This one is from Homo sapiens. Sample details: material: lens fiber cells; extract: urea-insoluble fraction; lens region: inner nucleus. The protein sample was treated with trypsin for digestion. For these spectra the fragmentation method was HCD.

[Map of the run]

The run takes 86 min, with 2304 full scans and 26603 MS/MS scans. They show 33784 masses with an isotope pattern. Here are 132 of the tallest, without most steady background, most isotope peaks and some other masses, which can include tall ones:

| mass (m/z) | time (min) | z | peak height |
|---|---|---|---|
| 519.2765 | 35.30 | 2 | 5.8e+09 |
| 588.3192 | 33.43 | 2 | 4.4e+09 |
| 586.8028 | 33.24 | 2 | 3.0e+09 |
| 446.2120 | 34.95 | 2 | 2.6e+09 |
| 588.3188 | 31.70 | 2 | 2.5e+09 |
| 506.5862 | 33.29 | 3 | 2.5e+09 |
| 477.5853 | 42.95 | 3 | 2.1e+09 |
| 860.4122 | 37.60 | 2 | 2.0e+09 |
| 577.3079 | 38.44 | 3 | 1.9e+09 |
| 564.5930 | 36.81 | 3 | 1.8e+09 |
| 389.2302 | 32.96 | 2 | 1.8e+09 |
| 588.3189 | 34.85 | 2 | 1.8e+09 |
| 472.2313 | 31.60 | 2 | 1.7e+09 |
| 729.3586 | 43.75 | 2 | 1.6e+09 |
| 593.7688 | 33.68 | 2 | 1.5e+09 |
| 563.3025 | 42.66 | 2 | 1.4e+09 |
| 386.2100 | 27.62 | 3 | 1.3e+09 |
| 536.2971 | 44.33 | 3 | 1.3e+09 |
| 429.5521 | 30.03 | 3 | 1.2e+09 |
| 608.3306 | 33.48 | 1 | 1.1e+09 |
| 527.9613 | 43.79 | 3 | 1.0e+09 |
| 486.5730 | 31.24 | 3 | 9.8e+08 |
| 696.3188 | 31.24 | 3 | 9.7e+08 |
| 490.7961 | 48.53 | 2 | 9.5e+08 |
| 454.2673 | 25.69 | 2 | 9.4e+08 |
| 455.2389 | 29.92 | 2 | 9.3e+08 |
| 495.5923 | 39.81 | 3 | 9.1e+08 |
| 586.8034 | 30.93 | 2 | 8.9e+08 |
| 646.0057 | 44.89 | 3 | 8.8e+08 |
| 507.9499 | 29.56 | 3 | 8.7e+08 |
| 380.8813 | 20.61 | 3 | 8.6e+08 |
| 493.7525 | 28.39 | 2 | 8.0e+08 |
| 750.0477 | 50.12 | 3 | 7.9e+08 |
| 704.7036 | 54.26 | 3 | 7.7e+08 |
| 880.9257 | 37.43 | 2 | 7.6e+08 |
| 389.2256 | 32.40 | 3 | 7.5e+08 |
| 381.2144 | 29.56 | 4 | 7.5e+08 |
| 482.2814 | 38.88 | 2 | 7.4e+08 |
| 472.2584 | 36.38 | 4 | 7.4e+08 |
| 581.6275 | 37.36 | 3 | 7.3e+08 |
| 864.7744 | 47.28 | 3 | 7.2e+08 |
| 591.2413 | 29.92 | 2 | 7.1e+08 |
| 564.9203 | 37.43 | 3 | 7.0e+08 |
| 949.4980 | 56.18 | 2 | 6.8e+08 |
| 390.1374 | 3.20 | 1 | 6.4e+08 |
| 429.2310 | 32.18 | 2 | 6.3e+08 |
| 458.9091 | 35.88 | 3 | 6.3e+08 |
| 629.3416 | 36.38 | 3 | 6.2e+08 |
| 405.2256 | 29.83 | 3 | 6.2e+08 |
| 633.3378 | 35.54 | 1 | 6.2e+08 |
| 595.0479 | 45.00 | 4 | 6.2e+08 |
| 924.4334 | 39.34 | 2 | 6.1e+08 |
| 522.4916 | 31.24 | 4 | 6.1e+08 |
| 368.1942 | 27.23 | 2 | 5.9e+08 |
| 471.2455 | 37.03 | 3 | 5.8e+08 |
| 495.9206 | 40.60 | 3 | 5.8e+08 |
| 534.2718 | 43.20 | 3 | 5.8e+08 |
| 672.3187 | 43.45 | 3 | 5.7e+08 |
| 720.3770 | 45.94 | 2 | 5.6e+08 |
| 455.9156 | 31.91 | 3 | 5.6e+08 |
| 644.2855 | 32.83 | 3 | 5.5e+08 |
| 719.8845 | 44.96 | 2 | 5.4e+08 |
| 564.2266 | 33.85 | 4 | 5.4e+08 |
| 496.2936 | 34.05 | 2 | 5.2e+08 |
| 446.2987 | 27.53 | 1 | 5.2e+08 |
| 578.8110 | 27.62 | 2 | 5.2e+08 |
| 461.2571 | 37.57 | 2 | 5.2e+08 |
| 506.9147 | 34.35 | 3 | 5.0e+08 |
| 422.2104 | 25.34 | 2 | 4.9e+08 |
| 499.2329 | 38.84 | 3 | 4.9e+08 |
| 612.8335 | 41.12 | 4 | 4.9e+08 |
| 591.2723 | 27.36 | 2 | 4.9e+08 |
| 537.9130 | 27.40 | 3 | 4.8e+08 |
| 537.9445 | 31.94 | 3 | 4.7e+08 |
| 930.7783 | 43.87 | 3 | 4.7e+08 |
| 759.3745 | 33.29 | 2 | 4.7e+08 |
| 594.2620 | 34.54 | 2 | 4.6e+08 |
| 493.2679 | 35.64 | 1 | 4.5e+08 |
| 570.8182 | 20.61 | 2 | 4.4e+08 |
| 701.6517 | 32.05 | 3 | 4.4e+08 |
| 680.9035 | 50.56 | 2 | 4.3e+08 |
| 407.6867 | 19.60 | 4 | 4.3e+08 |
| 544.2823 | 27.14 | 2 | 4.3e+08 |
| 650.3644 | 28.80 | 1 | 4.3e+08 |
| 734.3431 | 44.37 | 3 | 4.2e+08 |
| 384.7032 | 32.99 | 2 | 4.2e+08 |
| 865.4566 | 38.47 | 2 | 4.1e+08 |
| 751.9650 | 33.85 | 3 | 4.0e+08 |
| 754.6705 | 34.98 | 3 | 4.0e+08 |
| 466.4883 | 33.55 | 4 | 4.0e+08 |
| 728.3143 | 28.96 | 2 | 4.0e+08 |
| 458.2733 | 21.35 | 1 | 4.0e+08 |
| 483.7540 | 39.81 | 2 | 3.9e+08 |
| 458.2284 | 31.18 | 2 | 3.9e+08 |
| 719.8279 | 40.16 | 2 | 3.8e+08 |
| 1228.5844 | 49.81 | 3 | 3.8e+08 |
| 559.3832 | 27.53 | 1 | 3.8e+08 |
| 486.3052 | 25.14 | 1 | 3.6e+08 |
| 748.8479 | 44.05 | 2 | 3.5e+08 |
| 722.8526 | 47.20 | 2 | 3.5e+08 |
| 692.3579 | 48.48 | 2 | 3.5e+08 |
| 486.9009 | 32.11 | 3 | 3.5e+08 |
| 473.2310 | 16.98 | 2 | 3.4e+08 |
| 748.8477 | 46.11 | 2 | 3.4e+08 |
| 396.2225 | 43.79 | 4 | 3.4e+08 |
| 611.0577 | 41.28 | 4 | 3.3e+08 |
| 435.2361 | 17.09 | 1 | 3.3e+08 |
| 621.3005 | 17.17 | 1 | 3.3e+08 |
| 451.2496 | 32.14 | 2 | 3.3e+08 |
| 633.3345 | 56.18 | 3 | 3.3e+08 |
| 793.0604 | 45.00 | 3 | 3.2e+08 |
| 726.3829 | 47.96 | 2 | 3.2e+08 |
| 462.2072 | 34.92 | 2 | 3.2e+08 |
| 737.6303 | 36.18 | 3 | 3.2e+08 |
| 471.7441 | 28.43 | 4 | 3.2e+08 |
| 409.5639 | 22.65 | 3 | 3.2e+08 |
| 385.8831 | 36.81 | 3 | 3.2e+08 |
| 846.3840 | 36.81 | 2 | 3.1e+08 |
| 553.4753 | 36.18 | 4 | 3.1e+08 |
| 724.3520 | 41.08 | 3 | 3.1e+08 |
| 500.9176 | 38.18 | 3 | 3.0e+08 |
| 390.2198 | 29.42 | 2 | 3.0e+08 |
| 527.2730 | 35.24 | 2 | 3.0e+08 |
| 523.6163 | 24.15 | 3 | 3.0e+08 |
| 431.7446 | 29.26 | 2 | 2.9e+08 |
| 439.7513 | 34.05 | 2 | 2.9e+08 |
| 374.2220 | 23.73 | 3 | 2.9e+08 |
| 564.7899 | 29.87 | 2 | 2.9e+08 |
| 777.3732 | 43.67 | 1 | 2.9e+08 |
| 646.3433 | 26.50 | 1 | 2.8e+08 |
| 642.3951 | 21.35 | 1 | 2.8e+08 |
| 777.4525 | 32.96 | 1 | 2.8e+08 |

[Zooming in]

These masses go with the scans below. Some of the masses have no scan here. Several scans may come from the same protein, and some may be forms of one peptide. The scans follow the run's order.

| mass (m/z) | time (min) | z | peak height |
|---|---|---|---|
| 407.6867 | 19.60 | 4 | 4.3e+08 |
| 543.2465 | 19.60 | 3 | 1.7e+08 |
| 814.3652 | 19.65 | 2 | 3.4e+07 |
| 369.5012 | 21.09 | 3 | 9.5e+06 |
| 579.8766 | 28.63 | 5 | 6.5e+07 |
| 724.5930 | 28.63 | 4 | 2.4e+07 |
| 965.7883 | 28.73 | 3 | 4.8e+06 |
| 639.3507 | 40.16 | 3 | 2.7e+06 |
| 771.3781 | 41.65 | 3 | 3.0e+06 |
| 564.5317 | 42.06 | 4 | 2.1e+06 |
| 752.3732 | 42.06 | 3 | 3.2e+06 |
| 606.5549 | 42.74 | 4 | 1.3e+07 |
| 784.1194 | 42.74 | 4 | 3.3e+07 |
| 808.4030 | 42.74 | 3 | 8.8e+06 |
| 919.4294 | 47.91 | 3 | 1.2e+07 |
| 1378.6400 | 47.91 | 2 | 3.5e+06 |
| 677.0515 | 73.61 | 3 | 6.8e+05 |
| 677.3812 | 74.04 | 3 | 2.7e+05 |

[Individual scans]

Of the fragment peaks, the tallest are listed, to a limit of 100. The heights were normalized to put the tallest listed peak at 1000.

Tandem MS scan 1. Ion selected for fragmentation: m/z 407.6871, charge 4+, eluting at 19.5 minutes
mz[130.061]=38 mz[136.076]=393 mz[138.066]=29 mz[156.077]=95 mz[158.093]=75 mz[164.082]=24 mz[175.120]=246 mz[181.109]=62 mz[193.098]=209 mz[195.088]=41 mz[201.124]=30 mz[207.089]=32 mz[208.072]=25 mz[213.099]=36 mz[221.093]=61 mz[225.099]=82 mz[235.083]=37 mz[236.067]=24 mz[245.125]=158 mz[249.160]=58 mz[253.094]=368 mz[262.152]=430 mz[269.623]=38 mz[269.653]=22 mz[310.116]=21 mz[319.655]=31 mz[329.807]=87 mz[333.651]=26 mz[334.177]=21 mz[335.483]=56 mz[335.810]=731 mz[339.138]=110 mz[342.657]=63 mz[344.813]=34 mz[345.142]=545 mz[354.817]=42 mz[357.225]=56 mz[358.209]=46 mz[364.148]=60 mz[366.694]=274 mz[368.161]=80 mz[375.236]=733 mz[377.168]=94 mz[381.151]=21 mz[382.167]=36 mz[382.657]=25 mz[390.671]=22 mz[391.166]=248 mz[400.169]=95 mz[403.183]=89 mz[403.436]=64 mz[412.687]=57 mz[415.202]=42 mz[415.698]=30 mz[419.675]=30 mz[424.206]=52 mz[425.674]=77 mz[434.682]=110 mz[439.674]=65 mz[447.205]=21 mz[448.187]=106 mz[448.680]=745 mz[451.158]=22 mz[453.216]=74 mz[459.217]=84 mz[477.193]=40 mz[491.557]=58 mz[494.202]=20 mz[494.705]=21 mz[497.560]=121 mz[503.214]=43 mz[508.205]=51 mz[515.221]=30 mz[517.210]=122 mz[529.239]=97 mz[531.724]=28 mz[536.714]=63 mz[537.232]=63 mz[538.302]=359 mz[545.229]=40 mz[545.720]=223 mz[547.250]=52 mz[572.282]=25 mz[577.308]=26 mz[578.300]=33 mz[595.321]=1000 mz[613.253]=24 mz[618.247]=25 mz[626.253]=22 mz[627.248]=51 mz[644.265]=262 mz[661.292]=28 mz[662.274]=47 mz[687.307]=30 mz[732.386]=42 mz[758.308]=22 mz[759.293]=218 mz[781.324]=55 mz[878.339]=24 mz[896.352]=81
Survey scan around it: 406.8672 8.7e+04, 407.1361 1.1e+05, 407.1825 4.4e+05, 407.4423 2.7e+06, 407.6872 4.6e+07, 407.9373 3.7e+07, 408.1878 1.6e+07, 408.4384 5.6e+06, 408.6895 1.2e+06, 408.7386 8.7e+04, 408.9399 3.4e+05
Assignments: y1 at 175.120 | y2 at 262.152 | y3 at 375.236 | y4 at 538.302 | y4++ at 269.653 | y5 at 595.321 | y6 at 732.386 | y6++ at 366.694 | y7++ at 424.206 | y11+++ at 459.217 | y12+++ at 497.560 | b2 at 253.094 | b4++ at 269.623 | b5++ at 333.651 | b6 at 781.324 | b6++ at 391.166 | b7 at 896.352 | b7++ at 448.680 | b8++ at 517.210 | b8+++ at 345.142 | b9++ at 545.720 | b9+++ at 364.148 | b10++ at 627.248 | y1-NH3 at 158.093 | y2-NH3 at 245.125 | y3-H2O at 357.225 | y3-NH3 at 358.209 | y5-H2O at 577.308 | y5-NH3 at 578.300 | y7-H2O++ at 415.202 | y7-NH3++ at 415.698 | y9-NH3++ at 537.232 | b2-H2O at 235.083 | b2-NH3 at 236.067 | b6-NH3++ at 382.657 | b7-H2O at 878.339 | b7-H2O++ at 439.674 | b8-H2O++ at 508.205 | b9-H2O++ at 536.714 | b10-H2O++ at 618.247 | a2 at 225.099 | parent-H2O++++ at 403.183 | internal GY-CO at 193.098 | internal HG at 195.088 | internal IS at 201.124 | internal GY at 221.093 | internal DHG at 310.116 | internal GYI at 334.177 | internal RQDD at 515.221 | internal N[+0.9840]ERQ at 529.239 | imm. Y at 136.076 | parent-H2O++++ isotope at 403.436
Rank 1: HN[+0.9840]ERQDDHGYISR
Certainty: 90%

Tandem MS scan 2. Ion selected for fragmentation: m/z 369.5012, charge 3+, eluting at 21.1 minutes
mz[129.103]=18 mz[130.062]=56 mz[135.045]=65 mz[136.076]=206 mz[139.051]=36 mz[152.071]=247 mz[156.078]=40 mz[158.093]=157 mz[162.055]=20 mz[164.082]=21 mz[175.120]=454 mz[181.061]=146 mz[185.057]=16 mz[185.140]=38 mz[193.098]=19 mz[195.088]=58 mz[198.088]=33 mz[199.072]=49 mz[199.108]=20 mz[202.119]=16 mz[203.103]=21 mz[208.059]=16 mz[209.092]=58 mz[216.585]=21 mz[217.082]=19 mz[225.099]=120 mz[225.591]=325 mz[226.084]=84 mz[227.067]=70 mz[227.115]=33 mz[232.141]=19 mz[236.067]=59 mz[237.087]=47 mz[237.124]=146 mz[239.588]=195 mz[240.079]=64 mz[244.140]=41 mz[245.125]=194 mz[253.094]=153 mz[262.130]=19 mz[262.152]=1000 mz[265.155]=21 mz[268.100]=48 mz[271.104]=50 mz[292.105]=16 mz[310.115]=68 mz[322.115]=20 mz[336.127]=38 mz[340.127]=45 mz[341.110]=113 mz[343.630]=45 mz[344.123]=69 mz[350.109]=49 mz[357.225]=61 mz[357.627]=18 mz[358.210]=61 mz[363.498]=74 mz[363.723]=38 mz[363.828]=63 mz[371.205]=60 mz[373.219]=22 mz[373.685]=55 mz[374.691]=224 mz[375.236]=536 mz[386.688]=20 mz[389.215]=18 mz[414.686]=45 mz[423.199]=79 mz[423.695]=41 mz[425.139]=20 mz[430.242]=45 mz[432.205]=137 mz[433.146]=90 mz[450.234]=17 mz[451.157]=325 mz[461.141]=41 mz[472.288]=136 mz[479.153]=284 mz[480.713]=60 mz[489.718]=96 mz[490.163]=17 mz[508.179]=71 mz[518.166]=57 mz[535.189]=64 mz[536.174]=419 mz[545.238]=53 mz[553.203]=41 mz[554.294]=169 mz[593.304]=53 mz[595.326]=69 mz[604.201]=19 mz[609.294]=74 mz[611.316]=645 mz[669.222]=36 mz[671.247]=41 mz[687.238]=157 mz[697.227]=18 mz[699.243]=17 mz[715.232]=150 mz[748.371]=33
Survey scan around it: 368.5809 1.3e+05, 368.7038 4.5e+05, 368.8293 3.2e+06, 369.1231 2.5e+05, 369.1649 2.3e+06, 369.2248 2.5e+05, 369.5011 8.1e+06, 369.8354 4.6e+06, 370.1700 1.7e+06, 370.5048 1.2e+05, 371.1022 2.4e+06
Assignments: none
Rank 1: unknown

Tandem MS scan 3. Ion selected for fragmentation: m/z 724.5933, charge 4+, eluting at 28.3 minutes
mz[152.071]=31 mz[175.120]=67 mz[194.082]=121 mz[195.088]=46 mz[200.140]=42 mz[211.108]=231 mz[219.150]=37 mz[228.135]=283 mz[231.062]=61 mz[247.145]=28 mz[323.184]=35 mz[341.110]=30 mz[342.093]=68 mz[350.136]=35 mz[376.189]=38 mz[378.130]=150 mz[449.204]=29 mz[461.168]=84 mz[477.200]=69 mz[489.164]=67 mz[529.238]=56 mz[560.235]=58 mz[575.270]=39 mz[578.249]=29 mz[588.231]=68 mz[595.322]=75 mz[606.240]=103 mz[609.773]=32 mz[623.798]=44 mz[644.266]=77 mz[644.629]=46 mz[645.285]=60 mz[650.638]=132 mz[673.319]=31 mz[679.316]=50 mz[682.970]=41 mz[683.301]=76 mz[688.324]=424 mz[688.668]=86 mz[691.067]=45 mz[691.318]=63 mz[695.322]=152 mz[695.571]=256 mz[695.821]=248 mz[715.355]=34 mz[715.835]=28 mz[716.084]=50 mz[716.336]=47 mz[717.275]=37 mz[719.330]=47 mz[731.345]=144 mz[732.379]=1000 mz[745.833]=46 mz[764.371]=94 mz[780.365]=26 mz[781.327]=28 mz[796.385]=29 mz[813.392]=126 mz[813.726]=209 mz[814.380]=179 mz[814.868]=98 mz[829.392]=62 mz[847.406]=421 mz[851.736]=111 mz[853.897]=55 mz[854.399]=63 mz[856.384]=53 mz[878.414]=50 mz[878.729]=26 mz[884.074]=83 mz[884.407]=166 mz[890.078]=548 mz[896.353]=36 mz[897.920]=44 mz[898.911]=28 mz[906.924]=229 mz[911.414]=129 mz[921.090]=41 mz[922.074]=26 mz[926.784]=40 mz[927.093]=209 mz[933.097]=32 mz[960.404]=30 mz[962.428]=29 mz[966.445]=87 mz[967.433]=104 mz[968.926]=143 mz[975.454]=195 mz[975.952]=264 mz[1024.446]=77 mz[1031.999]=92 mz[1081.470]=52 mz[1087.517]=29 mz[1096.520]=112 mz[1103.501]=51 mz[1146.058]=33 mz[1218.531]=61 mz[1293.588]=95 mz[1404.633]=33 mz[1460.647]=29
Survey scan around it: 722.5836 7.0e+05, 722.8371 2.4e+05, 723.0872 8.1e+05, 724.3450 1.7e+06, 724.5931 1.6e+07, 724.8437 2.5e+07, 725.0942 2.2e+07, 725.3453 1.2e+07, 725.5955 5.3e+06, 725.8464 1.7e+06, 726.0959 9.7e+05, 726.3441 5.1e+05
Against scan 1, this peptide measures about 1267.62 Da heavier. Recurring here: that scan's y1, y5 and y6.
Assignments: y1 at 175.120 | y5 at 595.322 | y6 at 732.379 | y7 at 847.406 | y8 at 962.428 | y10++ at 623.798 | y11++ at 688.324 | y12++ at 745.833 | y14++ at 878.414 | y15++ at 906.924 | y16++ at 975.454 | y16+++ at 650.638 | y17++ at 1031.999 | y18++ at 1096.520 | y18+++ at 731.345 | y19++ at 1146.058 | y19+++ at 764.371 | y20+++ at 813.392 | y21+++ at 851.736 | y22+++ at 890.078 | b2 at 228.135 | y6-NH3 at 715.355 | y7-H2O at 829.392 | y11-H2O++ at 679.316 | y15-H2O++ at 897.920 | y16-H2O++ at 966.445 | y18-H2O++ at 1087.517 | b2-NH3 at 211.108 | b5-NH3 at 588.231 | a2 at 200.140 | internal HG at 195.088 | internal FV-CO at 219.150 | internal DD at 231.062 | internal FV at 247.145 | internal HGK at 323.184 | internal FVE at 376.189 | internal DDF at 378.130 | internal DDFV at 477.200 | internal N[+0.9840]ERQ at 529.238 | y20+++ isotope at 813.726 | y16++ isotope at 975.952
Rank 1: VQDDFVEIHGKHN[+0.9840]ERQDDHGYISR
Certainty: 98%

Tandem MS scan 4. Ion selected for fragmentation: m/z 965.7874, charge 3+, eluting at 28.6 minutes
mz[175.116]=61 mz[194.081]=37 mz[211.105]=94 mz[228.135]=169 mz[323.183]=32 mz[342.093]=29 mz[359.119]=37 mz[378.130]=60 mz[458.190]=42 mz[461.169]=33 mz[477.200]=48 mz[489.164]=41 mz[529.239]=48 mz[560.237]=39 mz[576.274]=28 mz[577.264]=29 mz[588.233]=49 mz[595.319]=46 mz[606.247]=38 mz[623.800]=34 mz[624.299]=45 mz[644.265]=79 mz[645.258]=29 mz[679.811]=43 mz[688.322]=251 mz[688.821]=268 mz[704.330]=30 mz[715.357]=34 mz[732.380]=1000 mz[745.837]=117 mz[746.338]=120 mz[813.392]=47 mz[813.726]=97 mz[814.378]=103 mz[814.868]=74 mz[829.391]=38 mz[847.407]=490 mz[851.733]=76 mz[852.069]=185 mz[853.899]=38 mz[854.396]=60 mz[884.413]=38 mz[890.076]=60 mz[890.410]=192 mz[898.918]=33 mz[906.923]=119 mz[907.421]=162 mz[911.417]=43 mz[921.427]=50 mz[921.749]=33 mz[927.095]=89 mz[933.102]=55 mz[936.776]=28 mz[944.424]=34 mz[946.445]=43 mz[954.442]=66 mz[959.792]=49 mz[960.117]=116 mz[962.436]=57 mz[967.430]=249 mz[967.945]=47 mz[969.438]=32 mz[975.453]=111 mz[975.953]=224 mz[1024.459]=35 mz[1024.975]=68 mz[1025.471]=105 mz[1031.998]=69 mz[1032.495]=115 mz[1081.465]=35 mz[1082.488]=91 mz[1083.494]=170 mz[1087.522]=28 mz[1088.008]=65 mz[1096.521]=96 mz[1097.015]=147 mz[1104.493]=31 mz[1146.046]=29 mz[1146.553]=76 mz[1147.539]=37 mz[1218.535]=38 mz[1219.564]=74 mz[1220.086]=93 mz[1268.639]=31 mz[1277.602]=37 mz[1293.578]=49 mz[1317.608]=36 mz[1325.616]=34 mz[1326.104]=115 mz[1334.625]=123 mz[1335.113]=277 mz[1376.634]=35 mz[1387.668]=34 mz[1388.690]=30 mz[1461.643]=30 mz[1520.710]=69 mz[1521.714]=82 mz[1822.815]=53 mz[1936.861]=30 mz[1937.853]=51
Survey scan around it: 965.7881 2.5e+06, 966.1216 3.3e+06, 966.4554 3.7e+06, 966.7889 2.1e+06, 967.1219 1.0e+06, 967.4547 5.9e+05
The same neutral mass as scan 3, at another charge and at about the same time. Recurring here: that scan's y12++, y15++, y16++, y17++, y18++, y19++, y21+++ and y22+++.
Assignments: y1 at 175.116 | y5 at 595.319 | y6 at 732.380 | y7 at 847.407 | y8 at 962.436 | y10++ at 623.800 | y11++ at 688.322 | y12++ at 745.837 | y13++ at 814.378 | y15++ at 906.923 | y16++ at 975.453 | y17++ at 1031.998 | y18++ at 1096.521 | y19++ at 1146.046 | y21+++ at 851.733 | y22++ at 1334.625 | y22+++ at 890.076 | b2 at 228.135 | b4 at 458.190 | b6 at 704.330 | b8 at 946.445 | b11 at 1268.639 | b13 at 1520.710 | b17++ at 1024.975 | b18++ at 1082.488 | b22++ at 1317.608 | y6-NH3 at 715.357 | y7-H2O at 829.391 | y8-H2O at 944.424 | y11-NH3++ at 679.811 | y18-H2O++ at 1087.522 | y18-NH3++ at 1088.008 | y22-H2O++ at 1325.616 | y22-NH3++ at 1326.104 | b2-NH3 at 211.105 | b5-NH3 at 588.233 | b12-H2O at 1387.668 | parent-H2O+++ at 959.792 | parent-NH3+++ at 960.117 | internal HGK at 323.183 | internal QDD at 359.119 | internal DDF at 378.130 | internal DDFV at 477.200 | internal N[+0.9840]ERQ at 529.239 | y10++ isotope at 624.299 | y11++ isotope at 688.821 | y12++ isotope at 746.338 | y21+++ isotope at 852.069 | y15++ isotope at 907.421 | y16++ isotope at 975.953 | b17++ isotope at 1025.471 | y17++ isotope at 1032.495 | y18++ isotope at 1097.015 | y19++ isotope at 1146.553 | b13 isotope at 1521.714
Rank 1: VQDDFVEIHGKHN[+0.9840]ERQDDHGYISR
Certainty: 95%

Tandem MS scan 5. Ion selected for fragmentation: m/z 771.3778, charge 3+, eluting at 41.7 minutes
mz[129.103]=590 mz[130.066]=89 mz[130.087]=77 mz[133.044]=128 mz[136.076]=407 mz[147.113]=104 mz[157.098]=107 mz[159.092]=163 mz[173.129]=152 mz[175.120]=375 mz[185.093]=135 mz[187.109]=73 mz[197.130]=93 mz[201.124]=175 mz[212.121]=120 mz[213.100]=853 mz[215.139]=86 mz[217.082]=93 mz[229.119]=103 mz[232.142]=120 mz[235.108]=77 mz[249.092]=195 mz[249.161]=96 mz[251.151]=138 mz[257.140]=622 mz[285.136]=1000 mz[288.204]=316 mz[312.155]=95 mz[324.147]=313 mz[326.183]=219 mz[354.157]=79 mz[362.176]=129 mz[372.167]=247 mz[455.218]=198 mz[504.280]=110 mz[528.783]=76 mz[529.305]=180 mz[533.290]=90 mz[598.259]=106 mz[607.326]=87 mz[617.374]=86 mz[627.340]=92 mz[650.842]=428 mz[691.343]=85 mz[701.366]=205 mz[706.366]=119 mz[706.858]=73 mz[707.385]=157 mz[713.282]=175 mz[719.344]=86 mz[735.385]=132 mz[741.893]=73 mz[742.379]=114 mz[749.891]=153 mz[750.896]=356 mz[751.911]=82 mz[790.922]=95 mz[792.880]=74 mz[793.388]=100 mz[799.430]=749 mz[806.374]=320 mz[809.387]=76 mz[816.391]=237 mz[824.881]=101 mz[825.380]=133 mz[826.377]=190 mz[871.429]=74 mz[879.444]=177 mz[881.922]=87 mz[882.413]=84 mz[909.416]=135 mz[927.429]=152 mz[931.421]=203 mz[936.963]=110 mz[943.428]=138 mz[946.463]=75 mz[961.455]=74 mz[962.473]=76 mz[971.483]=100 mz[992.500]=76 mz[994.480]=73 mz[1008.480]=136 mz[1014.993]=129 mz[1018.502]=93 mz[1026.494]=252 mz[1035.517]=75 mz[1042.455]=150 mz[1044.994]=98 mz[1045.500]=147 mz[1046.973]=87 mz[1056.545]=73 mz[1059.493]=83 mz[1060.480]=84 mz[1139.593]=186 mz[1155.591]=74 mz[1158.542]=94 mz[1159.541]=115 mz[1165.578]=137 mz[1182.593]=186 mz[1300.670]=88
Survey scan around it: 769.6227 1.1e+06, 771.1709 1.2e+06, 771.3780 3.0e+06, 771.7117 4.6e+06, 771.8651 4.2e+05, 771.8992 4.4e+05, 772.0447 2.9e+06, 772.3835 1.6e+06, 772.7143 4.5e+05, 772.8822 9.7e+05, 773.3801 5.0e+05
Assignments: y2 at 213.100 | y3 at 326.183 | y6 at 701.366 | y7 at 816.391 | y8 at 931.421 | y9 at 1059.493 | y10 at 1158.542 | b2 at 285.136 | b3 at 372.167 | b5 at 598.259 | b6 at 713.282 | b7 at 826.377 | b8 at 927.429 | b9 at 1026.494 | b11++ at 627.340 | y9-NH3 at 1042.455 | y17-NH3++ at 962.473 | b3-H2O at 354.157 | b8-H2O at 909.416 | b9-H2O at 1008.480 | a2 at 257.140 | internal PEDL at 455.218 | y10 isotope at 1159.541
Rank 1: HFSPEDLTVKVQDDFVEIHG
Certainty: 99%

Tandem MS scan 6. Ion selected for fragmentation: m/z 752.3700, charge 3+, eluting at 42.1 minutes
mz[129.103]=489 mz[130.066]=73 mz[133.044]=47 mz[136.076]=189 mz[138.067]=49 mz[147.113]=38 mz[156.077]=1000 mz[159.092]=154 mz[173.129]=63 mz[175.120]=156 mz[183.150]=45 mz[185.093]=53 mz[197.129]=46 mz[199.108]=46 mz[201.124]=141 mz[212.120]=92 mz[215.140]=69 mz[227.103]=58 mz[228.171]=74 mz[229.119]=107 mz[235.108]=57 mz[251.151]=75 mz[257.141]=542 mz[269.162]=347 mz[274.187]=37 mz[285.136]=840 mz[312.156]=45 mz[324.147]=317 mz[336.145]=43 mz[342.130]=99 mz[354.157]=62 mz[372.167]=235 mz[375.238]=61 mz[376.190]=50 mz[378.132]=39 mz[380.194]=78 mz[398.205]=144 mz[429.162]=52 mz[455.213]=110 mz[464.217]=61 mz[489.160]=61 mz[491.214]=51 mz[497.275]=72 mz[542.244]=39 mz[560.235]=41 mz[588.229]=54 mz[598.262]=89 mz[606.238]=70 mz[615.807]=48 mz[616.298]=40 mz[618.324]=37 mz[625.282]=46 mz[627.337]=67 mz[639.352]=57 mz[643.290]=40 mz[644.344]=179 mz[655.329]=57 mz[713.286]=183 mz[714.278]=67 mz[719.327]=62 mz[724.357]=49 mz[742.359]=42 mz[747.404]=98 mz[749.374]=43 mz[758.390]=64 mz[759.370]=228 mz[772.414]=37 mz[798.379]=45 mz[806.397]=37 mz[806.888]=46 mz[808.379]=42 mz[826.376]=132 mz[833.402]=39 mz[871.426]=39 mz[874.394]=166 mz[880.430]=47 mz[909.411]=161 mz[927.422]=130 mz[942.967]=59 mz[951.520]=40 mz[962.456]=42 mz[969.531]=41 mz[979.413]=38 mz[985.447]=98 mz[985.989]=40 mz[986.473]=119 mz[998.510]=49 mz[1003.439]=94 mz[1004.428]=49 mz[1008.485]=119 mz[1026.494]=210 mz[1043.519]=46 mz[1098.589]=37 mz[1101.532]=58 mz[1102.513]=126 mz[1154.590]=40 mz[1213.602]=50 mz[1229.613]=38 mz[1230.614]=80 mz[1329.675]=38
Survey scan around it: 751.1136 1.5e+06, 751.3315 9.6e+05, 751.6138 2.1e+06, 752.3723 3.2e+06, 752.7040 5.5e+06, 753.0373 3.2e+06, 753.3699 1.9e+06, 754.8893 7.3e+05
Against scan 5, this peptide measures about 57.02 Da lighter. The peaks in common include that scan's b2, b3, b5, b6, b7, b8, b9 and b11++. Shifted by that mass: scan 5's y2 to 156.077 (y1 here), y3 to 269.162 (y2 here), y6 to 644.344 (y5 here), y7 to 759.370 (y6 here), y8 to 874.394 (y7 here).
Assignments: y1 at 156.077 | y2 at 269.162 | y3 at 398.205 | y4 at 497.275 | y5 at 644.344 | y6 at 759.370 | y6++ at 380.194 | y7 at 874.394 | y9 at 1101.532 | y10 at 1229.613 | y17++ at 985.989 | b2 at 285.136 | b3 at 372.167 | b5 at 598.262 | b6 at 713.286 | b7 at 826.376 | b8 at 927.422 | b8++ at 464.217 | b9 at 1026.494 | b10 at 1154.590 | b11++ at 627.337 | b14++ at 806.397 | y1-H2O at 138.067 | y2-H2O at 251.151 | b3-H2O at 354.157 | b8-H2O at 909.411 | b8-H2O++ at 455.213 | b9-H2O at 1008.485 | b11-H2O++ at 618.324 | a2 at 257.141 | a7 at 798.379 | internal TV-CO at 173.129 | internal SP at 185.093 | internal LT-H2O at 197.129 | internal PE-CO at 199.108 | internal TV at 201.124 | internal LT at 215.140 | internal PE at 227.103 | internal VK at 228.171 | internal DL at 229.119 | internal FS at 235.108 | internal PED at 342.130 | internal FVE at 376.190 | internal DDF at 378.132 | internal SPED at 429.162 | internal DFVE at 491.214 | internal PEDLTV at 655.329
Rank 1: HFSPEDLTVKVQDDFVEIH
Certainty: 99%

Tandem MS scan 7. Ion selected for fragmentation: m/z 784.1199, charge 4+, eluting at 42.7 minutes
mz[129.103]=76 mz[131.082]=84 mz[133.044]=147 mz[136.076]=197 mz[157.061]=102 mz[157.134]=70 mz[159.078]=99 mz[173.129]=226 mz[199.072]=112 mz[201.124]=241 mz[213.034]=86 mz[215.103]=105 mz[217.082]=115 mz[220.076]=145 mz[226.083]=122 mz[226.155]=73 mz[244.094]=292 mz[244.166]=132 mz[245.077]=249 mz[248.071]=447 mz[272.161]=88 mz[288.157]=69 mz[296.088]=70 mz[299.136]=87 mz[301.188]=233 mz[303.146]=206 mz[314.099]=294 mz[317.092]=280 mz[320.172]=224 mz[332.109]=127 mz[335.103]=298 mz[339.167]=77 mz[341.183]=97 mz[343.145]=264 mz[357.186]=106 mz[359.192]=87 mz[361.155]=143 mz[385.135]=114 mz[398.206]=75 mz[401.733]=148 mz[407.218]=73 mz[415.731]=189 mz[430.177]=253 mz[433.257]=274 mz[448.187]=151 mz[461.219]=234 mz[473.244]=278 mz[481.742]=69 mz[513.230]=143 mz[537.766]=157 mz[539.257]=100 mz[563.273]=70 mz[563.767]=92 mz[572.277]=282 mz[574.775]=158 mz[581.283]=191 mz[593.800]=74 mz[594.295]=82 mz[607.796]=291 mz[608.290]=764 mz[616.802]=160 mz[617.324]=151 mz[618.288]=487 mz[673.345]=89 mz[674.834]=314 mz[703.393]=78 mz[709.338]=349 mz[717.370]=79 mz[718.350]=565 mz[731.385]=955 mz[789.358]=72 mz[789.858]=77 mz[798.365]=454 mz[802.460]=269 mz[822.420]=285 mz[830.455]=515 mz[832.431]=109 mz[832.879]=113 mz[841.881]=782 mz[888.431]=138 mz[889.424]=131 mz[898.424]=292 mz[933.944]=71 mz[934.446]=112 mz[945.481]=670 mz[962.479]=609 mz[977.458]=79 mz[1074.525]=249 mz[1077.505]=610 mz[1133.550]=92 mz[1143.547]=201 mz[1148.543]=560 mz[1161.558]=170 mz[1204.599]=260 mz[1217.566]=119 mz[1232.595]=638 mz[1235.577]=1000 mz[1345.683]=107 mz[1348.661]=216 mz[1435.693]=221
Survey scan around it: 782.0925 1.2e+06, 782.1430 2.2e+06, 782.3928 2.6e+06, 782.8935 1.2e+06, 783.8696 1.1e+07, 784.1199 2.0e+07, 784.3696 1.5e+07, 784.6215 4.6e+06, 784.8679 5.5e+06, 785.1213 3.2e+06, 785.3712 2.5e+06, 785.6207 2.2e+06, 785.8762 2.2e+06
Assignments: none
Rank 1: unidentified

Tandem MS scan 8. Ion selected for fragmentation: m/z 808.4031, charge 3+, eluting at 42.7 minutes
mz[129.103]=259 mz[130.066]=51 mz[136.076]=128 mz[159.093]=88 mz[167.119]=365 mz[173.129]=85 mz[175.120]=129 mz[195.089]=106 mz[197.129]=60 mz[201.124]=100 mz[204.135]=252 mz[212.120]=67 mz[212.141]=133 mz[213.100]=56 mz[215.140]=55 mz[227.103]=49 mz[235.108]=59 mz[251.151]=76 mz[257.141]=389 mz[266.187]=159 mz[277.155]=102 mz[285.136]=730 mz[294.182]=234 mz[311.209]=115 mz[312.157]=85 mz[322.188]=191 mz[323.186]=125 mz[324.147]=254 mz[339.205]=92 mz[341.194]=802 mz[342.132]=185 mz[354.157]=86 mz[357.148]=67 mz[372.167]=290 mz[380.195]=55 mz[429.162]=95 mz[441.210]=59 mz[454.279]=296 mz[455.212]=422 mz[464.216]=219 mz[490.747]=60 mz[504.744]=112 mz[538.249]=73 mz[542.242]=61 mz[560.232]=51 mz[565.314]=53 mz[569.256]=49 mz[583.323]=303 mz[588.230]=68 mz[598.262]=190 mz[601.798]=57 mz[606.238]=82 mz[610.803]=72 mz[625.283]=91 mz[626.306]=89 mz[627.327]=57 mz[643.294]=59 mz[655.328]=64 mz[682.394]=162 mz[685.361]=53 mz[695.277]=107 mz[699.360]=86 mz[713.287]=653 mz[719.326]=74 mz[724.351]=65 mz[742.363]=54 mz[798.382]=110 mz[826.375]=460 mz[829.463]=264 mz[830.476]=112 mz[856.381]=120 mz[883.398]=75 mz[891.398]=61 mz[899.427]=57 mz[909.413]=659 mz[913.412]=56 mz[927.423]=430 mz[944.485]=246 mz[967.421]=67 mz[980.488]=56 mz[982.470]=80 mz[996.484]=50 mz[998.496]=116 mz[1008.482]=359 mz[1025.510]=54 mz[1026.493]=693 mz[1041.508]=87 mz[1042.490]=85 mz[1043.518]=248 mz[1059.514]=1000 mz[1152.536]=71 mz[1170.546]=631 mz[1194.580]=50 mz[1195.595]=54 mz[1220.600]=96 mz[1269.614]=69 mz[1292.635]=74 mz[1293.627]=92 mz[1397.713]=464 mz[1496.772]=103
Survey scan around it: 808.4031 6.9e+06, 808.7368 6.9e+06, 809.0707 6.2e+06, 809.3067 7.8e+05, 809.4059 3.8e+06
Against scan 5, this peptide measures about 111.08 Da heavier. Recurring here: scan 5's b2, b3, b5, b6, b7, b8, b9 and b11++. Shifted by that mass: that scan's y9 to 1170.546 (y10 here), y10 to 1269.614 (y11 here).
Assignments: y2 at 204.135 | y3 at 341.194 | y4 at 454.279 | y5 at 583.323 | y6 at 682.394 | y7 at 829.463 | y8 at 944.485 | y9 at 1059.514 | y10 at 1170.546 | y11 at 1269.614 | y12 at 1397.713 | y12++ at 699.360 | y13 at 1496.772 | b2 at 285.136 | b3 at 372.167 | b5 at 598.262 | b6 at 713.287 | b6++ at 357.148 | b7 at 826.375 | b8 at 927.423 | b8++ at 464.216 | b9 at 1026.493 | b11++ at 627.327 | y1-H2O at 129.103 | y3-H2O at 323.186 | y5-H2O at 565.314 | y9-H2O at 1041.508 | y9-NH3 at 1042.490 | y10-H2O at 1152.536 | y11-H2O++ at 626.306 | b3-H2O at 354.157 | b6-H2O at 695.277 | b8-H2O at 909.413 | b8-H2O++ at 455.212 | b9-H2O at 1008.482 | b9-H2O++ at 504.744 | a2 at 257.141 | a7 at 798.382 | a8 at 899.427 | a9 at 998.496 | internal TV-CO at 173.129 | internal HG at 195.089 | internal LT-H2O at 197.129 | internal TV at 201.124 | internal LT at 215.140 | internal PE at 227.103 | internal FS at 235.108 | internal IH at 251.151 | internal KVQ[-17.0265] at 339.205 | internal PED at 342.132 | internal EIH at 380.195 | internal SPED at 429.162 | internal PEDLTV at 655.328
Rank 1: HFSPEDLTVKVQ[-17.0265]DDFVEIHGK
Certainty: 90%

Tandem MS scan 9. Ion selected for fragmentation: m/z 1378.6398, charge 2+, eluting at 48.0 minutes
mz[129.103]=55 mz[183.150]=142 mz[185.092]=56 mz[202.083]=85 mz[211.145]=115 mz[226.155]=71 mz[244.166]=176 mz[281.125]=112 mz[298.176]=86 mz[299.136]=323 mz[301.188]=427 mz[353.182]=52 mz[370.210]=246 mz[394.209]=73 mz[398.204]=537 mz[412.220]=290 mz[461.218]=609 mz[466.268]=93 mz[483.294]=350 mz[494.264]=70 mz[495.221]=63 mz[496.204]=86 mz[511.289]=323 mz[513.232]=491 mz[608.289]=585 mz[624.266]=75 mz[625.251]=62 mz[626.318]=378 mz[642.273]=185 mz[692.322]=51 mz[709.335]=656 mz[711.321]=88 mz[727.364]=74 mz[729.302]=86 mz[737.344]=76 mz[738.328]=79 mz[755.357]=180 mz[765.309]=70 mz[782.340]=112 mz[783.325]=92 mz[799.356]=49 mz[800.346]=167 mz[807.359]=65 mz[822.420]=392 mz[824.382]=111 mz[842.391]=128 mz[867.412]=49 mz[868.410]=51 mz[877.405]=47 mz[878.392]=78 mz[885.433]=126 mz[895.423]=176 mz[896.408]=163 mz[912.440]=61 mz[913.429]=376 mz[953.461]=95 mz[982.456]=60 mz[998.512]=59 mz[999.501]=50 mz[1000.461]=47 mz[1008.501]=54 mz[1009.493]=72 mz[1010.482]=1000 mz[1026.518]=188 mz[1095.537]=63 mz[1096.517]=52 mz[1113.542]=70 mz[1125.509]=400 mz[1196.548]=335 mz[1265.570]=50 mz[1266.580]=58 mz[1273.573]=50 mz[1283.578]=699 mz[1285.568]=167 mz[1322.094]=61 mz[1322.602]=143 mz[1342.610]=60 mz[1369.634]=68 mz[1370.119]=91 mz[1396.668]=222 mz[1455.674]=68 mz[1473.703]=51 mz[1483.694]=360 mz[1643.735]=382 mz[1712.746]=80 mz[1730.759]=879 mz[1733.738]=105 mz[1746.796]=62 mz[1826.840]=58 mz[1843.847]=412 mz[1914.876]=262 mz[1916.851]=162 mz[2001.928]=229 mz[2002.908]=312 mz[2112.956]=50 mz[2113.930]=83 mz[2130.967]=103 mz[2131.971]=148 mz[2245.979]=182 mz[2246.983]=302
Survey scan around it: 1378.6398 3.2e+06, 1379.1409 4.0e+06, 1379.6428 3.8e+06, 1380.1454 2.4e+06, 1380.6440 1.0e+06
Assignments: y2 at 244.166 | y3 at 301.188 | y4 at 461.218 | y5 at 608.289 | y6 at 709.335 | y7 at 822.420 | y8 at 953.461 | y9 at 1010.482 | y10 at 1125.509 | y11 at 1196.548 | y12 at 1283.578 | y13 at 1396.668 | y14 at 1483.694 | y15 at 1643.735 | y16 at 1730.759 | y17 at 1843.847 | y18 at 1914.876 | y19 at 2001.928 | y20 at 2130.967 | y21 at 2245.979 | y25++ at 1322.094 | b2 at 211.145 | b3 at 298.176 | b4 at 412.220 | b5 at 511.289 | b6 at 626.318 | b7 at 755.357 | b8 at 842.391 | b9 at 913.429 | b10 at 1026.518 | b11 at 1113.542 | b12 at 1273.573 | b14 at 1473.703 | b17 at 1746.796 | y1-H2O at 129.103 | y2-H2O at 226.155 | y12-H2O at 1265.570 | y16-H2O at 1712.746 | y20-H2O at 2112.956 | y20-NH3 at 2113.930 | b4-H2O at 394.209 | b5-NH3 at 494.264 | b7-H2O at 737.344 | b7-NH3 at 738.328 | b8-H2O at 824.382 | b9-H2O at 895.423 | b9-NH3 at 896.408 | b10-H2O at 1008.501 | b10-NH3 at 1009.493 | b11-H2O at 1095.537 | b11-NH3 at 1096.517 | b13-H2O at 1342.610 | b14-H2O at 1455.674 | b19-H2O at 1916.851 | b21-NH3 at 2131.971 | a2 at 183.150 | a5 at 483.294 | a7 at 727.364 | a9 at 885.433 | a10 at 998.512 | parent-H2O++ at 1369.634 | parent-NH3++ at 1370.119 | internal PS at 185.092 | internal SN at 202.083 | internal PSN-H2O at 281.125 | internal PSN at 299.136 | internal PSNV at 398.204 | internal PSNVD at 513.232 | internal PSNVDQ[+0.9840] at 642.273 | y12-H2O isotope at 1266.580 | y25++ isotope at 1322.602 | y21 isotope at 2246.983
Rank 1: LPSNVDQ[+0.9840]SALSC[+57.0215]SLSADGMLTFC[+57.0215]GPK
Certainty: 99%

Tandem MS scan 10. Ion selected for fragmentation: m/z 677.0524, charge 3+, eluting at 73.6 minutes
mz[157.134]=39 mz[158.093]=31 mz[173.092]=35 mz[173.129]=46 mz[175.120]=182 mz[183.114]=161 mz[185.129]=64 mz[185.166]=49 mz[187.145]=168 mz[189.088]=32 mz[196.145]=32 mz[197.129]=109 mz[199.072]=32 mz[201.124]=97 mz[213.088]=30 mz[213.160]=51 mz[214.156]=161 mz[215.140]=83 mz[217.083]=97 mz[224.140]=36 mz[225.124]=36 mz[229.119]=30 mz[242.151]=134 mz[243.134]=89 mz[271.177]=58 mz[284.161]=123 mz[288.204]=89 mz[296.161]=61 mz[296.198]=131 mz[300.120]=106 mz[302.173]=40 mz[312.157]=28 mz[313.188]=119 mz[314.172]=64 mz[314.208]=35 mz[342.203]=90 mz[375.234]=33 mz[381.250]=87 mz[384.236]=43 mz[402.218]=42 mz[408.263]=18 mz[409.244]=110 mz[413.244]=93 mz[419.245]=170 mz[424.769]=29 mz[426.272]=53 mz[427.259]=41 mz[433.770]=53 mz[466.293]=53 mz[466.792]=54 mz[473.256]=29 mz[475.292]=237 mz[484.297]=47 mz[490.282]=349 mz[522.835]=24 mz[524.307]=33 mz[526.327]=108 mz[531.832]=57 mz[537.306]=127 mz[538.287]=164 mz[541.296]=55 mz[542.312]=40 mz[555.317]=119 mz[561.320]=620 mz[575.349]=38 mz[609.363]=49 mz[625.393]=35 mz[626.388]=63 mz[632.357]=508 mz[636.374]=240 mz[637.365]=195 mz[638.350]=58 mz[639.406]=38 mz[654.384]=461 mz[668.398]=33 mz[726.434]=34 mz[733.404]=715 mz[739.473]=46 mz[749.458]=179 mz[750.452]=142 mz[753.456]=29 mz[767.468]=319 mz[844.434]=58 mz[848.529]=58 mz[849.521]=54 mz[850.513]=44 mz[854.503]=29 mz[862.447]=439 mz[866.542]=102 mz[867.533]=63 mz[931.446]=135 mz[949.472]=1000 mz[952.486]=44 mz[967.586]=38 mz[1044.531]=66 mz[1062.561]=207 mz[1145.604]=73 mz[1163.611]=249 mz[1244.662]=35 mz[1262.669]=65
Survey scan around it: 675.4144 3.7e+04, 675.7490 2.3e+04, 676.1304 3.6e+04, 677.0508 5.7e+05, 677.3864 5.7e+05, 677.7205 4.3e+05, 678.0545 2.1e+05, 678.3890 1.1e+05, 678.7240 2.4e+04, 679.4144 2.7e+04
Assignments: y1 at 175.120 | y2 at 288.204 | y3 at 419.245 | y4 at 490.282 | y5 at 561.320 | y6 at 632.357 | y7 at 733.404 | y8 at 862.447 | y9 at 949.472 | y10 at 1062.561 | y11 at 1163.611 | b2 at 242.151 | b3 at 313.188 | b4 at 426.272 | b5 at 555.317 | b6 at 654.384 | b7 at 767.468 | b8 at 866.542 | b9 at 967.586 | y1-NH3 at 158.093 | y2-NH3 at 271.177 | y3-NH3 at 402.218 | y4-NH3 at 473.256 | y8-H2O at 844.434 | y11-H2O at 1145.604 | y12-H2O at 1244.662 | b2-H2O at 224.140 | b2-NH3 at 225.124 | b3-NH3 at 296.161 | b4-H2O at 408.263 | b4-NH3 at 409.244 | b5-H2O at 537.306 | b5-NH3 at 538.287 | b6-H2O at 636.374 | b7-H2O at 749.458 | b8-H2O at 848.529 | a2 at 214.156 | a6 at 626.388 | a7 at 739.473 | internal LA-CO at 157.134 | internal TA at 173.092 | internal VT-CO at 173.129 | internal VT-H2O at 183.114 | internal LA at 185.129 | internal VI-CO at 185.166 | internal TL-CO at 187.145 | internal SE-CO at 189.088 | internal TL-H2O at 197.129 | internal SE-H2O at 199.072 | internal VT at 201.124 | internal VI at 213.160 | internal TL at 215.140 | internal SE at 217.083 | internal EV at 229.119 | internal LE at 243.134 | internal TLS-H2O at 284.161 | internal IVT-H2O at 296.198 | internal TLS at 302.173 | internal ALE at 314.172 | internal IVT at 314.208 | internal LEV at 342.203 | internal ALEV at 413.244 | internal LALE at 427.259
Rank 1: QLALEVIVTLSETAAAMLR
Certainty: 99%

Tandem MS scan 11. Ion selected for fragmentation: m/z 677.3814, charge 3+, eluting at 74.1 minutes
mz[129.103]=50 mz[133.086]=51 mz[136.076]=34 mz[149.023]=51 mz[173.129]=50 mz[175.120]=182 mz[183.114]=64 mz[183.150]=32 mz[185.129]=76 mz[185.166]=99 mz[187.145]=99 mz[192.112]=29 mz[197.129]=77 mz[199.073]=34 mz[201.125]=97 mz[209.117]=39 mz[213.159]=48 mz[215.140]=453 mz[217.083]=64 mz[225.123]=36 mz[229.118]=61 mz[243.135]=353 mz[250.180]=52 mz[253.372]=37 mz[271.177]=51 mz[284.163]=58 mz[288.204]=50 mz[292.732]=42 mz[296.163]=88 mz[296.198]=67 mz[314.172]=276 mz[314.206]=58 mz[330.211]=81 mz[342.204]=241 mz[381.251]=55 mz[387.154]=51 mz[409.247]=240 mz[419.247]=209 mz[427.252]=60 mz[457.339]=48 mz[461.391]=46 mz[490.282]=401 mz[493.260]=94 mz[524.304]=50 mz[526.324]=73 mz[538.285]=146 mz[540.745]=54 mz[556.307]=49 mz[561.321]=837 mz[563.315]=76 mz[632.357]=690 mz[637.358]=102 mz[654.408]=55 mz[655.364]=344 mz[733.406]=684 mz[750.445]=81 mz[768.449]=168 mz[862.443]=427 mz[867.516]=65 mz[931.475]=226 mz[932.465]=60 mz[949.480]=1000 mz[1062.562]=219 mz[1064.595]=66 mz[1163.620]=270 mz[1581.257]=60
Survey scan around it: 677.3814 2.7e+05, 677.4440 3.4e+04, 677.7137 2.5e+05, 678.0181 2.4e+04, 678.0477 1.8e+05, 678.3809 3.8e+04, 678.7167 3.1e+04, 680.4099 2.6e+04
Against scan 10, this peptide measures about 0.99 Da heavier. Shared peaks include scan 10's y4, y5, y6, y7, y8, y9, y10 and y11. Shifted by that mass: that scan's b2 to 243.135, b3 to 314.172, b4 to 427.252, b5 to 556.307, b6 to 655.364.
Assignments: y1 at 175.120 | y2 at 288.204 | y3 at 419.247 | y4 at 490.282 | y5 at 561.321 | y6 at 632.357 | y7 at 733.406 | y8 at 862.443 | y9 at 949.480 | y10 at 1062.562 | y11 at 1163.620 | b2 at 243.135 | b3 at 314.172 | b4 at 427.252 | b5 at 556.307 | b6 at 655.364 | b7 at 768.449 | b8 at 867.516 | y2-NH3 at 271.177 | y9-H2O at 931.475 | y9-NH3 at 932.465 | b2-H2O at 225.123 | b3-H2O at 296.163 | b4-H2O at 409.247 | b5-H2O at 538.285 | b6-H2O at 637.358 | b7-H2O at 750.445 | a2 at 215.140 | internal VT-CO at 173.129 | internal VT-H2O at 183.114 | internal LA at 185.129 | internal VI-CO at 185.166 | internal SE-H2O at 199.073 | internal VT at 201.125 | internal VI at 213.159 | internal SE at 217.083 | internal EV at 229.118 | internal IVT-H2O at 296.198 | internal IVT at 314.206 | internal LEV at 342.204
Rank 1: Q[+0.9840]LALEVIVTLSETAAAMLR
Certainty: 99%

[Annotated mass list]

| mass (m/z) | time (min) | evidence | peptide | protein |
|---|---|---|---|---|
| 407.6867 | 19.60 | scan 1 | HN[+0.9840]ERQDDHGYISR | CRYAA |
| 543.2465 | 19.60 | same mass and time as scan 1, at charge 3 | HN[+0.9840]ERQDDHGYISR | CRYAA |
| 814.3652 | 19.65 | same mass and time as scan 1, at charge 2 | HN[+0.9840]ERQDDHGYISR | CRYAA |
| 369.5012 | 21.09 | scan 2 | no label | - |
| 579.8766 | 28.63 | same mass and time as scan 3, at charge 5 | VQDDFVEIHGKHN[+0.9840]ERQDDHGYISR | CRYAA |
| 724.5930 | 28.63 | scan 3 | VQDDFVEIHGKHN[+0.9840]ERQDDHGYISR | CRYAA |
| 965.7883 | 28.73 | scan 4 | VQDDFVEIHGKHN[+0.9840]ERQDDHGYISR | CRYAA |
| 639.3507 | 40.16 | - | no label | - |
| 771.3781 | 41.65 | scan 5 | HFSPEDLTVKVQDDFVEIHG | CRYAA |
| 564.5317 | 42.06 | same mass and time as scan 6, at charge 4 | HFSPEDLTVKVQDDFVEIH | CRYAA |
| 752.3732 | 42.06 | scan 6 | HFSPEDLTVKVQDDFVEIH | CRYAA |
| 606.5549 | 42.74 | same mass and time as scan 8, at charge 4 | HFSPEDLTVKVQ[-17.0265]DDFVEIHGK | CRYAA |
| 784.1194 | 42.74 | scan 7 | no label | - |
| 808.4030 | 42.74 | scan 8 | HFSPEDLTVKVQ[-17.0265]DDFVEIHGK | CRYAA |
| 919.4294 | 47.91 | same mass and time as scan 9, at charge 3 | LPSNVDQ[+0.9840]SALSC[+57.0215]SLSADGMLTFC[+57.0215]GPK | CRYAA |
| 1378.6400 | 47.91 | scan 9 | LPSNVDQ[+0.9840]SALSC[+57.0215]SLSADGMLTFC[+57.0215]GPK | CRYAA |
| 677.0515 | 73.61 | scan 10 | QLALEVIVTLSETAAAMLR | IPO5 |
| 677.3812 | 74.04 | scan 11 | Q[+0.9840]LALEVIVTLSETAAAMLR | IPO5 |

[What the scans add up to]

- Scans 1, 3, 4, 5, 6, 8 and 9: 6 peptides of Alpha-crystallin A chain (CRYAA, P02489). These scans cover residues 79-112 and 120-145 of its 173 residues.